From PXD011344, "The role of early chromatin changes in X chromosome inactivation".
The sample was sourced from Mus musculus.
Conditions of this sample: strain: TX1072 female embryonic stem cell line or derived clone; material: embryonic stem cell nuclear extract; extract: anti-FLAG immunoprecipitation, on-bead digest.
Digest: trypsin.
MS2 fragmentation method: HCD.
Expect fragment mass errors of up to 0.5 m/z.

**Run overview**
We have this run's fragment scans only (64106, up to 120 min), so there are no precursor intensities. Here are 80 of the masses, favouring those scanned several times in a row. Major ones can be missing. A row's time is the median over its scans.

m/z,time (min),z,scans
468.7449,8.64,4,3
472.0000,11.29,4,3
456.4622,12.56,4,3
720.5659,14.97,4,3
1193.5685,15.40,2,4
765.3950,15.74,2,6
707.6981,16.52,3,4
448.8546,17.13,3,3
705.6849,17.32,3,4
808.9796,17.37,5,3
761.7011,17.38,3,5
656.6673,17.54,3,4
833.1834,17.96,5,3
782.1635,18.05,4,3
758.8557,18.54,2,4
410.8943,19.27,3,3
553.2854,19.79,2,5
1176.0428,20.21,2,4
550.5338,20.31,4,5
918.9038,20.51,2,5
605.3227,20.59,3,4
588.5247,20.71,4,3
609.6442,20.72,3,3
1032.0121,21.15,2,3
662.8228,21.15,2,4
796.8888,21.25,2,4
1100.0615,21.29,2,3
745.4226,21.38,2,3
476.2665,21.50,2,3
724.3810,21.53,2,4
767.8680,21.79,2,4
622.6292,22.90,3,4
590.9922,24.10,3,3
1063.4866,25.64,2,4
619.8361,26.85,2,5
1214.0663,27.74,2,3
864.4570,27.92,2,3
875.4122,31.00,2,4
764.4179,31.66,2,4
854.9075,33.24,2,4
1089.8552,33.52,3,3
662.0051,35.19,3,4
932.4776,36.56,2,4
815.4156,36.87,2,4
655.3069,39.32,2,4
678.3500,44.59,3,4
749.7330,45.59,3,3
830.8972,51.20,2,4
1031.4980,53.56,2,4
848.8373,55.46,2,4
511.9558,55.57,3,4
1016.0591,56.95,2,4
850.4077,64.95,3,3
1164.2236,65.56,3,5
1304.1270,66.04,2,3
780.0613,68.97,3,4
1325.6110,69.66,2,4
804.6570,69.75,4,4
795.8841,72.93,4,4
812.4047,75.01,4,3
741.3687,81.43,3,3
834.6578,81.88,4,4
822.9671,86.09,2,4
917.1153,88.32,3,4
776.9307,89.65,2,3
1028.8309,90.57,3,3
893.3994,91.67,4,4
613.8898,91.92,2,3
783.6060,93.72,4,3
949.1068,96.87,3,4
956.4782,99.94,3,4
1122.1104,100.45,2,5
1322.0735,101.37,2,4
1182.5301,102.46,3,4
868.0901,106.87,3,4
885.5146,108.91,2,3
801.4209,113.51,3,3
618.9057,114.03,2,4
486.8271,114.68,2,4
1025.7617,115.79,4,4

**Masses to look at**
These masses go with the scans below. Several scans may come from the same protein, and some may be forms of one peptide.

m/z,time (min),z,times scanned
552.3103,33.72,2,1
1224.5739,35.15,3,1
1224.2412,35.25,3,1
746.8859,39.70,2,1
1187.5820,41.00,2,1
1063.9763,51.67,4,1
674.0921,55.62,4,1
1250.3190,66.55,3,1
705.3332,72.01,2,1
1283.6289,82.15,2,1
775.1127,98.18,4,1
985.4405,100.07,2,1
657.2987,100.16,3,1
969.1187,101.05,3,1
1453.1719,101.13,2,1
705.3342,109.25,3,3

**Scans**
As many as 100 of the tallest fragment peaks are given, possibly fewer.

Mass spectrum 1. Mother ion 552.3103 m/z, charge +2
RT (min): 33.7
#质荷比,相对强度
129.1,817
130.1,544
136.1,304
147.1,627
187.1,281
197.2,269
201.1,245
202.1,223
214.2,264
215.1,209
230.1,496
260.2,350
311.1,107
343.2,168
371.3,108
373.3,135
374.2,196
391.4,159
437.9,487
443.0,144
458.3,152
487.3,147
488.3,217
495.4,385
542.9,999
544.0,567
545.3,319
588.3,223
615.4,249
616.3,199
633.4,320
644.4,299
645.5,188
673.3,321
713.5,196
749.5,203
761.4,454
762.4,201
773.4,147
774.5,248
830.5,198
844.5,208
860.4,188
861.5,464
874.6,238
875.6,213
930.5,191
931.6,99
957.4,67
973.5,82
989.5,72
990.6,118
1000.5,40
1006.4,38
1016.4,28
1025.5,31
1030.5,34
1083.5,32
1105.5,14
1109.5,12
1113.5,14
Assignment: NDIKEMLLK
Match confidence: 0.99
Source protein: LINE-1 type transposase domain-containing protein 1 (L1td1, Q587J6)
Peak identities:
* 147.1 = y1
* 260.2 = y2
* 373.3 = y3
* 633.4 = y5
* 761.4 = y6
* 874.6 = y7
* 437.9 = y7++
* 989.5 = y8
* 495.4 = y8++
* 230.1 = b2
* 343.2 = b3
* 844.5 = b7
* 957.4 = b8
* 129.1 = y1-H2O
* 487.3 = y4-NH3
* 615.4 = y5-H2O
* 542.9 = precursor-H2O++
* 762.4 = y6 13C

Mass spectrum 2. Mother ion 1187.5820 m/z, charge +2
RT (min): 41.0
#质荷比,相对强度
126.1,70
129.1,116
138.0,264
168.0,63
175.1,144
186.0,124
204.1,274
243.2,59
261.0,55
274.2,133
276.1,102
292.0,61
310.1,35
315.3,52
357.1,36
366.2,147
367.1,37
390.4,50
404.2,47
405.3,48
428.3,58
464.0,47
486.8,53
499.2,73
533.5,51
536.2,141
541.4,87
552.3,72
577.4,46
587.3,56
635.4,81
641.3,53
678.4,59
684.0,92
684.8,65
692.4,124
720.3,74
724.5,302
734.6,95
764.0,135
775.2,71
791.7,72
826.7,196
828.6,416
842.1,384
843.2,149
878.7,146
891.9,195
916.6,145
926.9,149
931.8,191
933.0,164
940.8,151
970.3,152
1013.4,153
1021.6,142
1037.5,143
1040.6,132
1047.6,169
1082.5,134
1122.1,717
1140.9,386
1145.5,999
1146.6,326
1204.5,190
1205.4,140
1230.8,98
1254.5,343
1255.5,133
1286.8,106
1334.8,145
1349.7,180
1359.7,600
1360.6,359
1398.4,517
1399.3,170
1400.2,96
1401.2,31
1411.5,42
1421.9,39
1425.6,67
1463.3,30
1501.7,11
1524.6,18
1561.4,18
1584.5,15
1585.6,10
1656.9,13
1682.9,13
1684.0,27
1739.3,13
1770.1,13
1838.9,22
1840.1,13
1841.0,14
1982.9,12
Assignment: LLEAEQRAENAETQVGVMEEK
Match confidence: 0.90
Source protein: Pleckstrin homology domain-containing family H member 1 (Plekhh1, Q80TI1)
Peak identities:
* 276.1 = y2
* 405.3 = y3
* 536.2 = y4
* 635.4 = y5
* 692.4 = y6
* 1334.8 = y12
* 1040.6 = b9
* 1682.9 = b15
* 842.1 = b15++
* 1838.9 = b17
* 129.1 = y1-H2O
* 1122.1 = y20-H2O++

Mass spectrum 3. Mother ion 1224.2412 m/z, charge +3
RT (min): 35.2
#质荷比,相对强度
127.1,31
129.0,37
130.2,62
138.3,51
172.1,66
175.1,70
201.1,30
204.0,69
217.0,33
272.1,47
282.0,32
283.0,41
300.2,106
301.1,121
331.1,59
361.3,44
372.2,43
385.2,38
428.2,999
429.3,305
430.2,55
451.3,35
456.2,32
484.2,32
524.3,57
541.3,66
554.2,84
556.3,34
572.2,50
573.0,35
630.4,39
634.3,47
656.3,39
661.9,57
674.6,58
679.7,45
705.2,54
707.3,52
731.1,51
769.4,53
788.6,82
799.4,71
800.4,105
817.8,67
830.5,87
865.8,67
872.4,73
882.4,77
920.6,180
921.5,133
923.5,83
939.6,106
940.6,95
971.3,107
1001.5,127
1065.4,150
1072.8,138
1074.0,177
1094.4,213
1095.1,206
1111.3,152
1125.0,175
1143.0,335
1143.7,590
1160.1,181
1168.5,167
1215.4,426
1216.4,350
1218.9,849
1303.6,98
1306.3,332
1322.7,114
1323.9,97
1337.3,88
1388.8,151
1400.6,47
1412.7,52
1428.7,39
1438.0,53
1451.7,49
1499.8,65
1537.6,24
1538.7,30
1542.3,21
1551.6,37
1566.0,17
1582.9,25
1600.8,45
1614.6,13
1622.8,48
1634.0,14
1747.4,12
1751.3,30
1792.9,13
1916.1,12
Assignment: NGEATVNGEENGAHAINNHSKPMEIDGDVEIPPSK
Match confidence: 0.90
Source protein: F-box-like/WD repeat-containing protein TBL1X (Tbl1x, Q9QXE7)
Peak identities:
* 331.1 = y3
* 428.2 = y4
* 541.3 = y5
* 769.4 = y7
* 385.2 = y7++
* 172.1 = b2
* 301.1 = b3
* 372.2 = b4
* 572.2 = b6
* 872.4 = b9
* 1001.5 = b10
* 1792.9 = b18
* 1072.8 = b21++
* 129.0 = y1-H2O
* 130.2 = y1-NH3
* 524.3 = y5-NH3
* 923.5 = y9-H2O
* 1412.7 = y13-NH3
* 283.0 = b3-H2O
* 456.2 = b5-NH3
* 554.2 = b6-H2O
* 429.3 = y4 13C

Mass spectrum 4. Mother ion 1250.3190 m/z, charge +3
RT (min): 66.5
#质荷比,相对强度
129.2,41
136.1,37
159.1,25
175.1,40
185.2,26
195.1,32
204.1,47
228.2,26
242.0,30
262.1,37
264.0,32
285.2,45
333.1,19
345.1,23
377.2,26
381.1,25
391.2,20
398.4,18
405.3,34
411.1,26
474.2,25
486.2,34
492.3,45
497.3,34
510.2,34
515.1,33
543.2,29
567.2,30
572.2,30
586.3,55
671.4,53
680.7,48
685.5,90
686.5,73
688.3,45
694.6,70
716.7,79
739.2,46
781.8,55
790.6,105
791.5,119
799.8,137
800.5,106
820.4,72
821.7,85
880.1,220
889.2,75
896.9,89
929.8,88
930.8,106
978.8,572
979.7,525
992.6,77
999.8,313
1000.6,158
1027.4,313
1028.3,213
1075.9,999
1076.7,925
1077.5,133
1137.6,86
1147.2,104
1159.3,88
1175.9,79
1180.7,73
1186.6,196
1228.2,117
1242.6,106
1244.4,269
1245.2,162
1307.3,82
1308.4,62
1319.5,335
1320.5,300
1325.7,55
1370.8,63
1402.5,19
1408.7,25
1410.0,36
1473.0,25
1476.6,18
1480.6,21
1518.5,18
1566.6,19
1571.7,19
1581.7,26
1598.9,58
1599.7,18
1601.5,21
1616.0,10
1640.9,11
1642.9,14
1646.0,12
Assignment: unidentified

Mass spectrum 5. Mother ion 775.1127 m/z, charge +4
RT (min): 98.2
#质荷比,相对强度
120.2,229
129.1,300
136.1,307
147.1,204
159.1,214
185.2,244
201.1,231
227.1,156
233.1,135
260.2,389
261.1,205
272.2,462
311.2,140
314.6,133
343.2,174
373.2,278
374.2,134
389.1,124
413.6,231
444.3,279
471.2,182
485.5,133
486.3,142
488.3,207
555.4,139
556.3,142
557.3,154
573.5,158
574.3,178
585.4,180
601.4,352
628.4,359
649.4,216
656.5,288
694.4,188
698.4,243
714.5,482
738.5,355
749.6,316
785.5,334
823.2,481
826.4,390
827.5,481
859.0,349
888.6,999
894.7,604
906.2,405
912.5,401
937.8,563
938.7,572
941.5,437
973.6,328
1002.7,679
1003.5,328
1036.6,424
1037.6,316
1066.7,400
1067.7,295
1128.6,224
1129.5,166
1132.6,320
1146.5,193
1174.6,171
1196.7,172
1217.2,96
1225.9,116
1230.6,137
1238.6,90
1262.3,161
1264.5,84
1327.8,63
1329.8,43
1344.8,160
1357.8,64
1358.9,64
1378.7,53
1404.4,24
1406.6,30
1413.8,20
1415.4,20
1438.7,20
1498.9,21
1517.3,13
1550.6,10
Assignment: QFNALMEMQEVMFAEMRETYKNDIK with an M+1 precursor
Match confidence: 0.65
Other candidates: QFNALMEMQEVMFAEMRETYKN[Deamidated]DIK (0.10); QFNALMEMQ[Deamidated]EVMFAEMRETYKNDIK (0.05)
Source protein: LINE-1 type transposase domain-containing protein 1 (L1td1, Q587J6), if the peptide is right
Peak identities for the first candidate:
* 147.1 = y1
* 260.2 = y2
* 649.4 = y10++
* 749.6 = y12++
* 823.2 = y13++
* 888.6 = y14++
* 937.8 = y15++
* 1002.7 = y16++
* 1066.7 = y17++
* 1196.7 = y19++
* 1262.3 = y20++
* 941.5 = y23+++
* 574.3 = b5
* 129.1 = y1-H2O
* 471.2 = y4-H2O
* 373.2 = b3-NH3
* 444.3 = b4-NH3
* 556.3 = b5-H2O
* 557.3 = b5-NH3
* 120.2 = F immonium
* 136.1 = Y immonium

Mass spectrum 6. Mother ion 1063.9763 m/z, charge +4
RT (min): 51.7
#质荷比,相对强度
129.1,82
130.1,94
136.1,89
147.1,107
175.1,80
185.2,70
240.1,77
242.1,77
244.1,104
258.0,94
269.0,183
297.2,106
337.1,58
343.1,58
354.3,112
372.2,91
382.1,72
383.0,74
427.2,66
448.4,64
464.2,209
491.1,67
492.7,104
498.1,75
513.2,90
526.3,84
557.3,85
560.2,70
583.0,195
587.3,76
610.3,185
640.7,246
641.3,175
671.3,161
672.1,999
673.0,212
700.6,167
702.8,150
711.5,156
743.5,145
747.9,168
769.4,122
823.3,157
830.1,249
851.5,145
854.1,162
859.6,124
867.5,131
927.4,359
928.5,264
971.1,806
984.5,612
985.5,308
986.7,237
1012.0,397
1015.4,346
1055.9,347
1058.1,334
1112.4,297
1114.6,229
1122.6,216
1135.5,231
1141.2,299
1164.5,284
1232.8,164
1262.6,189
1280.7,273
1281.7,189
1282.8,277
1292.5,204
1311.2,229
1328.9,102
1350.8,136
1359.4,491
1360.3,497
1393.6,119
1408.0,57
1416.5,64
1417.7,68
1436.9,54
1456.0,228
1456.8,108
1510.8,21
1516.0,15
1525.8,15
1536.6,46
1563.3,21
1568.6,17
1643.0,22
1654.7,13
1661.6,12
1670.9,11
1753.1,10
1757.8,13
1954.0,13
Assignment: MHNYNYGGNLQENPGGPSLMHGQTWTSPAQGPGYSQGYR with an M+1 precursor
Match confidence: 0.85
Other candidates: MHNYNYGGNLQEN[Deamidated]PGGPSLMHGQTWTSPAQGPGYSQGYR (0.10)
Either deamidation, or the instrument picked a heavier isotope.
Source protein: Cyclin-dependent kinase 13 (Cdk13, Q69ZA1)
Peak identities for the first candidate:
* 175.1 = y1
* 610.3 = y5
* 927.4 = y8
* 464.2 = y8++
* 984.5 = y9
* 492.7 = y9++
* 1112.4 = y10
* 1280.7 = y12
* 1654.7 = y15
* 971.1 = y18++
* 1359.4 = y26++
* 1416.5 = y27++
* 1328.9 = y37+++
* 269.0 = b2
* 383.0 = b3
* 823.3 = b6
* 526.3 = b9++
* 1164.5 = b10
* 583.0 = b10++
* 1292.5 = b11
* 711.5 = b12++
* 1360.3 = b38+++
* 1262.6 = y12-H2O
* 1393.6 = a12
* 830.1 = y7 or y23-H2O+++
* 136.1 = Y immonium
* 928.5 = y8 13C
* 985.5 = y9 13C
* 1281.7 = y12 13C

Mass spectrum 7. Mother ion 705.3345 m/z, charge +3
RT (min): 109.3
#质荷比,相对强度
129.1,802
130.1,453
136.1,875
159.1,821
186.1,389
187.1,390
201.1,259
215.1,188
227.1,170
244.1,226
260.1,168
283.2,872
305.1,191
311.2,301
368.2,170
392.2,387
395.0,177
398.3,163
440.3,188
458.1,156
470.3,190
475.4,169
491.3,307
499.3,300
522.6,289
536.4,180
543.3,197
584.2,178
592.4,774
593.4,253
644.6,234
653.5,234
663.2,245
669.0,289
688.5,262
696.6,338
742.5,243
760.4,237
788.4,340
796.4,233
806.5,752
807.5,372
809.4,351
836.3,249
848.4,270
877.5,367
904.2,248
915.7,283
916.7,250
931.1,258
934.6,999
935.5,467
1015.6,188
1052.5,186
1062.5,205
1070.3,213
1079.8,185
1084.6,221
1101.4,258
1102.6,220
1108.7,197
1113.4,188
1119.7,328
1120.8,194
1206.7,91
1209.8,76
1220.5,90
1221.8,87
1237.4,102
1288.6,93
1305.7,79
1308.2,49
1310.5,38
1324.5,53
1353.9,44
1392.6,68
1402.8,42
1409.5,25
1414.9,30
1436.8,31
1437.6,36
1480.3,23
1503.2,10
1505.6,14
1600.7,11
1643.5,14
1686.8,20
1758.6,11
Assignment: no reliable match

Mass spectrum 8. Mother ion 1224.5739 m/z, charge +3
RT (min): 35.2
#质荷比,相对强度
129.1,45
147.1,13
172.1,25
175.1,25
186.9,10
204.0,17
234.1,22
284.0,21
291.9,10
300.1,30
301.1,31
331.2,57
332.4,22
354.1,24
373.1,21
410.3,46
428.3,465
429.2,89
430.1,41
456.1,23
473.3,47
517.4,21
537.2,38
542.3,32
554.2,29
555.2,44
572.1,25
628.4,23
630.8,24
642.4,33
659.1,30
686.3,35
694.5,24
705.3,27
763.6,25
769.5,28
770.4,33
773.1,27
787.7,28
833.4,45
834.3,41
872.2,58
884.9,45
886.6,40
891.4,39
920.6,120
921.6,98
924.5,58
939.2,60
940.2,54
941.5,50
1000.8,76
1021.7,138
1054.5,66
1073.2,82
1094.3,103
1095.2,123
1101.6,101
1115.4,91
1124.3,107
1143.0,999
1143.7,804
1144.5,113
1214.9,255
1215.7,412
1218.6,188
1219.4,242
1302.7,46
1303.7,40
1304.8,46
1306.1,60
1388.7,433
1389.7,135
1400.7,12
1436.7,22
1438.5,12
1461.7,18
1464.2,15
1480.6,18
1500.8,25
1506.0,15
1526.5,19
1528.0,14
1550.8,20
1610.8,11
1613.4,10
Assignment: NGEATVNGEENGAHAINNHSKPMEIDGDVEIPPSK with an M+1 precursor
Match confidence: 0.30
Other candidates: NGEATVNGEENGAHAINN[Deamidated]HSKPMEIDGDVEIPPSK (0.30); NGEATVNGEENGAHAIN[Deamidated]NHSKPMEIDGDVEIPPSK (0.25)
Source protein: F-box-like/WD repeat-containing protein TBL1X (Tbl1x, Q9QXE7), if the peptide is right
Peak identities for the first candidate:
* 147.1 = y1
* 234.1 = y2
* 331.2 = y3
* 428.3 = y4
* 769.5 = y7
* 941.5 = y9
* 1214.9 = y22++
* 1124.3 = y32+++
* 172.1 = b2
* 301.1 = b3
* 473.3 = b5
* 572.1 = b6
* 686.3 = b7
* 872.2 = b9
* 1115.4 = b11
* 1073.2 = b21++
* 129.1 = y1-H2O
* 410.3 = y4-H2O
* 924.5 = y9-NH3
* 1101.6 = y20-H2O++
* 354.1 = b4-H2O
* 456.1 = b5-NH3
* 554.2 = b6-H2O
* 555.2 = b6-NH3
* 1218.6 = precursor-H2O+++
* 429.2 = y4 13C

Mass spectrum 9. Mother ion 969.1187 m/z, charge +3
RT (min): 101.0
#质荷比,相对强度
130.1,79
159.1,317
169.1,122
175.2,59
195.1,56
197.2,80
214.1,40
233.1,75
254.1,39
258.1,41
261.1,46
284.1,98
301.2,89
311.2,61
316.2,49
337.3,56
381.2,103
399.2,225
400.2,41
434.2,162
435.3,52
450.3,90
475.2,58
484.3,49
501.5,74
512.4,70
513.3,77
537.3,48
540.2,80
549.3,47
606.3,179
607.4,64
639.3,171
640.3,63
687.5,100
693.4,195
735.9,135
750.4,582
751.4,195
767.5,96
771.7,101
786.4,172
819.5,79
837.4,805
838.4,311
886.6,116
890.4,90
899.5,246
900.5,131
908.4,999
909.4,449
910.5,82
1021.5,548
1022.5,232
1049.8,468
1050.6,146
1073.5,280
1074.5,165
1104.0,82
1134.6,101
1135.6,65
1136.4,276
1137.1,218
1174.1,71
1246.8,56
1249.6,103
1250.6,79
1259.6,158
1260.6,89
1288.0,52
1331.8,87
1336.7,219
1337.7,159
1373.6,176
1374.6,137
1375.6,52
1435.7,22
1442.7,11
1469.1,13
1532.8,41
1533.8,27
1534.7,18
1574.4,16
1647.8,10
Assignment: GHESEVFICAWNPVSDLLASGSGDSTAR
Match confidence: 0.99
Source protein: F-box-like/WD repeat-containing protein TBL1X (Tbl1x, Q9QXE7) (or a close relative)
Peak identities:
* 175.2 = y1
* 434.2 = y4
* 549.3 = y5
* 606.3 = y6
* 693.4 = y7
* 750.4 = y8
* 837.4 = y9
* 908.4 = y10
* 1021.5 = y11
* 1134.6 = y12
* 1249.6 = y13
* 1336.7 = y14
* 1435.7 = y15
* 1532.8 = y16
* 195.1 = b2
* 540.2 = b5
* 639.3 = b6
* 786.4 = b7
* 899.5 = b8
* 450.3 = b8++
* 1073.5 = b10
* 537.3 = b10++
* 1259.6 = b11
* 1373.6 = b12
* 687.5 = b12++
* 735.9 = b13++
* 886.6 = b16++
* 819.5 = y9-H2O
* 890.4 = y10-H2O
* 159.1 = W immonium
* 435.3 = y4 13C
* 607.4 = y6 13C
* 640.3 = b6 13C
* 751.4 = y8 13C
* 838.4 = y9 13C
* 900.5 = b8 13C
* 909.4 = y10 13C
* 1022.5 = y11 13C
* 1074.5 = b10 13C
* 1135.6 = y12 13C
* 1250.6 = y13 13C
* 1260.6 = b11 13C
* 1337.7 = y14 13C
* 1374.6 = b12 13C
* 1533.8 = y16 13C

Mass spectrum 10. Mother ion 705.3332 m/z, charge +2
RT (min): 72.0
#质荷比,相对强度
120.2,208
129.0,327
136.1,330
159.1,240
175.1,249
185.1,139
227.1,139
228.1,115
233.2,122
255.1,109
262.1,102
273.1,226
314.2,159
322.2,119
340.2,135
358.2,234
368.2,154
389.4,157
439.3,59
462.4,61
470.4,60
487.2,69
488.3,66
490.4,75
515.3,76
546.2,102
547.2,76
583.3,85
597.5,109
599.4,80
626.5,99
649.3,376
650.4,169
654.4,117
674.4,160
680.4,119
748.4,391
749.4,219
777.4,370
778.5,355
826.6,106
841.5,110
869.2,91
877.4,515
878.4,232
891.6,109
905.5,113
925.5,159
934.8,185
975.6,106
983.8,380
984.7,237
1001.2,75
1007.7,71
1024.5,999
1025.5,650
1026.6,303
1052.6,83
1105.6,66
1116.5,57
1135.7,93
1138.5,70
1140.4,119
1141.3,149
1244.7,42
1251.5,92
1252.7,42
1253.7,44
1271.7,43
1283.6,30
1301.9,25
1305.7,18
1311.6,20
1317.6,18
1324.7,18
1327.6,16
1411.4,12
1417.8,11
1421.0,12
Assignment: GTGGIFEVCWNAR
Match confidence: 0.99
Source protein: F-box-like/WD repeat-containing protein TBL1X (Tbl1x, Q9QXE7)
Peak identities:
* 175.1 = y1
* 546.2 = y4
* 649.3 = y5
* 748.4 = y6
* 877.4 = y7
* 439.3 = y7++
* 1024.5 = y8
* 1251.5 = y11
* 626.5 = y11++
* 273.1 = b4
* 255.1 = b4-H2O
* 368.2 = b5-H2O
* 515.3 = b6-H2O
* 358.2 = a5
* 120.2 = F immonium
* 650.4 = y5 13C
* 749.4 = y6 13C
* 878.4 = y7 13C
* 1025.5 = y8 13C
* 1252.7 = y11 13C

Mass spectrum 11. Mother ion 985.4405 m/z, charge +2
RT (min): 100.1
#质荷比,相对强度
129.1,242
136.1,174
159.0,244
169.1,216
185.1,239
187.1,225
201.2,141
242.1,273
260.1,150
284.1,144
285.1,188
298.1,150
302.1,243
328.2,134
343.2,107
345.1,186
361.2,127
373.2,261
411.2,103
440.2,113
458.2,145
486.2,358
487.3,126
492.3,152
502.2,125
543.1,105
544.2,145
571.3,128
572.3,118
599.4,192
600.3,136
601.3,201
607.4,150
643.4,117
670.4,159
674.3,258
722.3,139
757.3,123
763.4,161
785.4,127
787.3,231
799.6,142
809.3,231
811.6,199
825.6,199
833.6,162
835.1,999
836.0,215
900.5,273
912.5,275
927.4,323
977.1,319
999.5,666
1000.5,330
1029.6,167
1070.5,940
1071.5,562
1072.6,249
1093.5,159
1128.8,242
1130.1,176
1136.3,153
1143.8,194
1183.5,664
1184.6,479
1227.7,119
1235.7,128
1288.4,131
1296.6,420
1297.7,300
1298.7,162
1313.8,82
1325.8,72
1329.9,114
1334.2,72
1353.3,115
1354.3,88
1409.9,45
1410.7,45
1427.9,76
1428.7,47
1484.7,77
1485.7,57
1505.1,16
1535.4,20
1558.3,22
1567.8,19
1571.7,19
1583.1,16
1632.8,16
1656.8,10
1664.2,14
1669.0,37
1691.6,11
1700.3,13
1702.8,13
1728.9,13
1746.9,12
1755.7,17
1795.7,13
Assignment: WDPSGMLLASCSDDMTLK
Match confidence: 0.99
Source protein: F-box-like/WD repeat-containing protein TBL1X (Tbl1x, Q9QXE7)
Peak identities:
* 260.1 = y2
* 361.2 = y3
* 492.3 = y4
* 607.4 = y5
* 722.3 = y6
* 809.3 = y7
* 912.5 = y8
* 999.5 = y9
* 1070.5 = y10
* 1183.5 = y11
* 1296.6 = y12
* 1484.7 = y14
* 1571.7 = y15
* 835.1 = y16++
* 302.1 = b2
* 486.2 = b4
* 543.1 = b5
* 674.3 = b6
* 787.3 = b7
* 900.5 = b8
* 129.1 = y1-H2O
* 242.1 = y2-H2O
* 343.2 = y3-H2O
* 1410.7 = y13-NH3
* 284.1 = b2-H2O
* 285.1 = b2-NH3
* 458.2 = a4
* 487.3 = b4 13C
* 1000.5 = y9 13C
* 1071.5 = y10 13C
* 1184.6 = y11 13C
* 1297.7 = y12 13C
* 1485.7 = y14 13C

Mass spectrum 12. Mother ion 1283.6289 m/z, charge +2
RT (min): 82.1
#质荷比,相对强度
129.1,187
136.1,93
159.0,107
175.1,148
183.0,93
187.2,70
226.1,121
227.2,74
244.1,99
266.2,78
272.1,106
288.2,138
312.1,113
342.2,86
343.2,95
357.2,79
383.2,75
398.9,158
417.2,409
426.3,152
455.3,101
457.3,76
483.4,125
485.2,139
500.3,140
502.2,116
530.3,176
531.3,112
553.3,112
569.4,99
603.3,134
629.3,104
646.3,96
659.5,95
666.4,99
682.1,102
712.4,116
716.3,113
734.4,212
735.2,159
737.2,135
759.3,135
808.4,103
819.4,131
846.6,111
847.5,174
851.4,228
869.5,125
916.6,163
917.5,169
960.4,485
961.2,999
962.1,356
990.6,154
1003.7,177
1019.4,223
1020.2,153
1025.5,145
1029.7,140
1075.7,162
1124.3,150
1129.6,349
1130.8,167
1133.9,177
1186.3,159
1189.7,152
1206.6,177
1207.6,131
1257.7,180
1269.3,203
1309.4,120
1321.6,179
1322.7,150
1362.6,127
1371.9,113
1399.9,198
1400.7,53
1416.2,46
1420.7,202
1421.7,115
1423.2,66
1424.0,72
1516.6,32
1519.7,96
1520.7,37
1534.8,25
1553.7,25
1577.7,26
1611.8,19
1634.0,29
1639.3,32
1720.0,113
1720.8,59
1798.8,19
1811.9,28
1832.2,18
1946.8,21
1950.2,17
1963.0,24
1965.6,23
Assignment: SAEEIGFISLVVDSESEEEVNRK
Match confidence: 0.98
Source protein: LINE-1 type transposase domain-containing protein 1 (L1td1, Q587J6)
Peak identities:
* 1206.6 = y10
* 1321.6 = y11
* 1420.7 = y12
* 1519.7 = y13
* 1720.0 = y15
* 1075.7 = y19++
* 159.0 = b2
* 288.2 = b3
* 417.2 = b4
* 530.3 = b5
* 734.4 = b7
* 847.5 = b8
* 129.1 = y1-H2O
* 1963.0 = y17-NH3
* 716.3 = b7-H2O
* 1029.7 = b10-H2O
* 1129.6 = b11-NH3
* 502.2 = a5
* 819.4 = a8
* 917.5 = y16++ or b9-NH3
* 990.6 = y8 or y17++
* 1130.8 = b11-NH3 13C
* 1207.6 = y10 13C
* 1322.7 = y11 13C
* 1421.7 = y12 13C
* 1520.7 = y13 13C
* 1720.8 = y15 13C

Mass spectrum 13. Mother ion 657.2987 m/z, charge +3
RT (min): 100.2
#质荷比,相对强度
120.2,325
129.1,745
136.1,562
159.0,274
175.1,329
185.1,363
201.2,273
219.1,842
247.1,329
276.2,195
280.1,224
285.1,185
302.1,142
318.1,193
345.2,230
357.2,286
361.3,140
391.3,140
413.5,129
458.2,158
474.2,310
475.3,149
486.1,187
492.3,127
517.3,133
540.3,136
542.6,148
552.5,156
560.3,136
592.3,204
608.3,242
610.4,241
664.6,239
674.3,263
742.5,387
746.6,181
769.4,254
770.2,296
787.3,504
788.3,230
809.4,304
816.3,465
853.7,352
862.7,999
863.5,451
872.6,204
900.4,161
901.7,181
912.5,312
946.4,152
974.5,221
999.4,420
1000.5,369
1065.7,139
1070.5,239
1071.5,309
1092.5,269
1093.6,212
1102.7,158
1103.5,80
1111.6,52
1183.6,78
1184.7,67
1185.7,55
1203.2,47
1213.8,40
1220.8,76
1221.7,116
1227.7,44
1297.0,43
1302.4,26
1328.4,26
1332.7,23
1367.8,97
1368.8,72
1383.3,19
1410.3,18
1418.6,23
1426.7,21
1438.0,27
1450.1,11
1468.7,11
The same neutral mass as scan 11, in a different charge state and at about the same time. Shared peaks include that scan's b7, b8, y3, y4, y7, y9, y10 and y11.
Assignment: WDPSGMLLASCSDDMTLK
Match confidence: 0.90
Source protein: F-box-like/WD repeat-containing protein TBL1X (Tbl1x, Q9QXE7)
Peak identities:
* 361.3 = y3
* 492.3 = y4
* 809.4 = y7
* 999.4 = y9
* 1070.5 = y10
* 1183.6 = y11
* 592.3 = y11++
* 302.1 = b2
* 674.3 = b6
* 787.3 = b7
* 900.4 = b8
* 912.5 = b17++
* 129.1 = y1-H2O
* 474.2 = y4-H2O
* 769.4 = b7-H2O
* 458.2 = a4
* 486.1 = b4 or b9++
* 159.0 = W immonium
* 788.3 = b7 13C
* 1184.7 = y11 13C

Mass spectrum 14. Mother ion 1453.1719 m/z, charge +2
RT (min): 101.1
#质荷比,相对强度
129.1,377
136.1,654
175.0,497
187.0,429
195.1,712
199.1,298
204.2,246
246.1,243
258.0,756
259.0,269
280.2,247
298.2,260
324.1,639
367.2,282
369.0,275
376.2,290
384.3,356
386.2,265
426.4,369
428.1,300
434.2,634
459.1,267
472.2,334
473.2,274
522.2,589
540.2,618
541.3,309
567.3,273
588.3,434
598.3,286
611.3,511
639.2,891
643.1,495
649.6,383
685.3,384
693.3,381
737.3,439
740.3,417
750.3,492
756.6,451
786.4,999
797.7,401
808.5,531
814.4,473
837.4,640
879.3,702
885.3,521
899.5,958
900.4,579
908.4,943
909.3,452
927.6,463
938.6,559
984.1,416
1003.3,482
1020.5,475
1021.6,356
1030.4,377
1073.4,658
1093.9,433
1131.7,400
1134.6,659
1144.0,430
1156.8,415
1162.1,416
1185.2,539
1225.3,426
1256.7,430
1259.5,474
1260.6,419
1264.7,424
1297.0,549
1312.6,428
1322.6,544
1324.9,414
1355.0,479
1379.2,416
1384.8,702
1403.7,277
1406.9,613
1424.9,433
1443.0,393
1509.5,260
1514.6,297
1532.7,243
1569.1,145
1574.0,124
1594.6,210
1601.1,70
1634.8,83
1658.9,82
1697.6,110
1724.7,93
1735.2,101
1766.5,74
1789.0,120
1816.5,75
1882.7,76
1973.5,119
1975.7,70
Same neutral mass as scan 9, at another charge and at about the same time. Shared peaks include that scan's y1, y4, y7, y8, y9, y10, y12 and y16.
Assignment: GHESEVFICAWNPVSDLLASGSGDSTAR
Match confidence: 0.99
Source protein: F-box-like/WD repeat-containing protein TBL1X (Tbl1x, Q9QXE7) (or a close relative)
Peak identities:
* 175.0 = y1
* 246.1 = y2
* 434.2 = y4
* 693.3 = y7
* 750.3 = y8
* 837.4 = y9
* 908.4 = y10
* 1134.6 = y12
* 1532.7 = y16
* 1424.9 = y27++
* 195.1 = b2
* 324.1 = b3
* 540.2 = b5
* 639.2 = b6
* 786.4 = b7
* 899.5 = b8
* 1073.4 = b10
* 1259.5 = b11
* 1514.6 = y16-H2O
* 522.2 = b5-H2O
* 900.4 = b8 13C
* 909.3 = y10 13C
* 1260.6 = b11 13C

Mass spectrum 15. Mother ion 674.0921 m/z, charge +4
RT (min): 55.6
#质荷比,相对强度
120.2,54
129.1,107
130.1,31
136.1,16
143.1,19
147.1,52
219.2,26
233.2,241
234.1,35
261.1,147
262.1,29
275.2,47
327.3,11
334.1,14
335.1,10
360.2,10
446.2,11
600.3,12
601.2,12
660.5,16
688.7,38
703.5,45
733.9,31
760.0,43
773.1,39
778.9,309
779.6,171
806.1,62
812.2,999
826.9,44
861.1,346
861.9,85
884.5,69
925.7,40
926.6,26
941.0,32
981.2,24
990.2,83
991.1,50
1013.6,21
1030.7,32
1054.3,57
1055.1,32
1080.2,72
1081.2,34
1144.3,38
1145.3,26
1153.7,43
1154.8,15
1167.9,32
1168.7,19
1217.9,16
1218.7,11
Assignment: no reliable match

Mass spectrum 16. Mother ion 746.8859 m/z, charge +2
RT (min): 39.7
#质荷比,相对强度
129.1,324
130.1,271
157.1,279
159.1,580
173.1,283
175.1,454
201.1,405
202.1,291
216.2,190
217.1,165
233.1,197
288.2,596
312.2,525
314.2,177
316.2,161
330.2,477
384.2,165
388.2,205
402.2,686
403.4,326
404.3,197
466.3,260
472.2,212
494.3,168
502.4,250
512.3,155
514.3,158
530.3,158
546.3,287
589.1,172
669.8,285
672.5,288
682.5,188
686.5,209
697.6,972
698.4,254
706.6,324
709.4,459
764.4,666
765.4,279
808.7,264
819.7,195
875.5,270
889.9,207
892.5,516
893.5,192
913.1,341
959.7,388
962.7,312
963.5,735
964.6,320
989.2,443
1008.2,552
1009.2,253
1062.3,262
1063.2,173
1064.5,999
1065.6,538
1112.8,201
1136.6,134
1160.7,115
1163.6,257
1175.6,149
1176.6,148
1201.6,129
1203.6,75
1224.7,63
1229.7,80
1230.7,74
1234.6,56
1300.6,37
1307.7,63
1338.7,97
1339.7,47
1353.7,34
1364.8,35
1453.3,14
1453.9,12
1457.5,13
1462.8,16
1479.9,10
Assignment: ESLVTAQGGTFPGTK
Match confidence: 0.99
Source protein: Pleckstrin homology domain-containing family H member 1 (Plekhh1, Q80TI1)
Peak identities:
* 402.2 = y4
* 764.4 = y8
* 892.5 = y9
* 963.5 = y10
* 1064.5 = y11
* 1163.6 = y12
* 682.5 = y14++
* 217.1 = b2
* 330.2 = b3
* 530.3 = b5
* 129.1 = y1-H2O
* 384.2 = y4-H2O
* 875.5 = y9-NH3
* 312.2 = b3-H2O
* 512.3 = b5-H2O
* 502.4 = a5
* 765.4 = y8 13C
* 893.5 = y9 13C
* 964.6 = y10 13C
* 1065.6 = y11 13C

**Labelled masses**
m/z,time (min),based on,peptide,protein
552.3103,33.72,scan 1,NDIKEMLLK,L1td1
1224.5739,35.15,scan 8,NGEATVNGEENGAHAINNHSKPMEIDGDVEIPPSK with an M+1 precursor (only a guess),"Tbl1x, if the peptide is right"
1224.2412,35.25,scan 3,NGEATVNGEENGAHAINNHSKPMEIDGDVEIPPSK,Tbl1x
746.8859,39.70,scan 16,ESLVTAQGGTFPGTK,Plekhh1
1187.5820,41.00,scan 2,LLEAEQRAENAETQVGVMEEK,Plekhh1
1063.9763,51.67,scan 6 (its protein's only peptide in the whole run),MHNYNYGGNLQENPGGPSLMHGQTWTSPAQGPGYSQGYR with an M+1 precursor,Cdk13 (rests on one peptide)
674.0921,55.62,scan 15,no label,-
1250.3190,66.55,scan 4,no label,-
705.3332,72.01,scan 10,GTGGIFEVCWNAR,Tbl1x
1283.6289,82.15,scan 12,SAEEIGFISLVVDSESEEEVNRK,L1td1
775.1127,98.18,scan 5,QFNALMEMQEVMFAEMRETYKNDIK with an M+1 precursor (uncertain),"L1td1, if the peptide is right"
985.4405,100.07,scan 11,WDPSGMLLASCSDDMTLK,Tbl1x
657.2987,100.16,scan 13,WDPSGMLLASCSDDMTLK,Tbl1x
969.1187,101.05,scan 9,GHESEVFICAWNPVSDLLASGSGDSTAR,Tbl1x (or a close relative)
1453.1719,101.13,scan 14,GHESEVFICAWNPVSDLLASGSGDSTAR,Tbl1x (or a close relative)
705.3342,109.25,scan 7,no label,-

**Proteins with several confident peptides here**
- Scans 1 and 12: 2 peptides of LINE-1 type transposase domain-containing protein 1 (L1td1, Q587J6). These scans cover residues 66-74 and 394-416 of its 782 residues. Scan 5 may belong here too.
- Scans 2 and 16: 2 peptides of Pleckstrin homology domain-containing family H member 1 (Plekhh1, Q80TI1). These scans cover residues 49-69 and 282-296 of its 1356 residues.
- Scans 3, 9, 10, 11, 13 and 14: 4 peptides of F-box-like/WD repeat-containing protein TBL1X (Tbl1x, Q9QXE7). These scans cover residues 140-174, 180-207, 370-387 and 495-507 of its 527 residues. 1 of the peptides could also come from a close relative. Scan 8 may belong here too.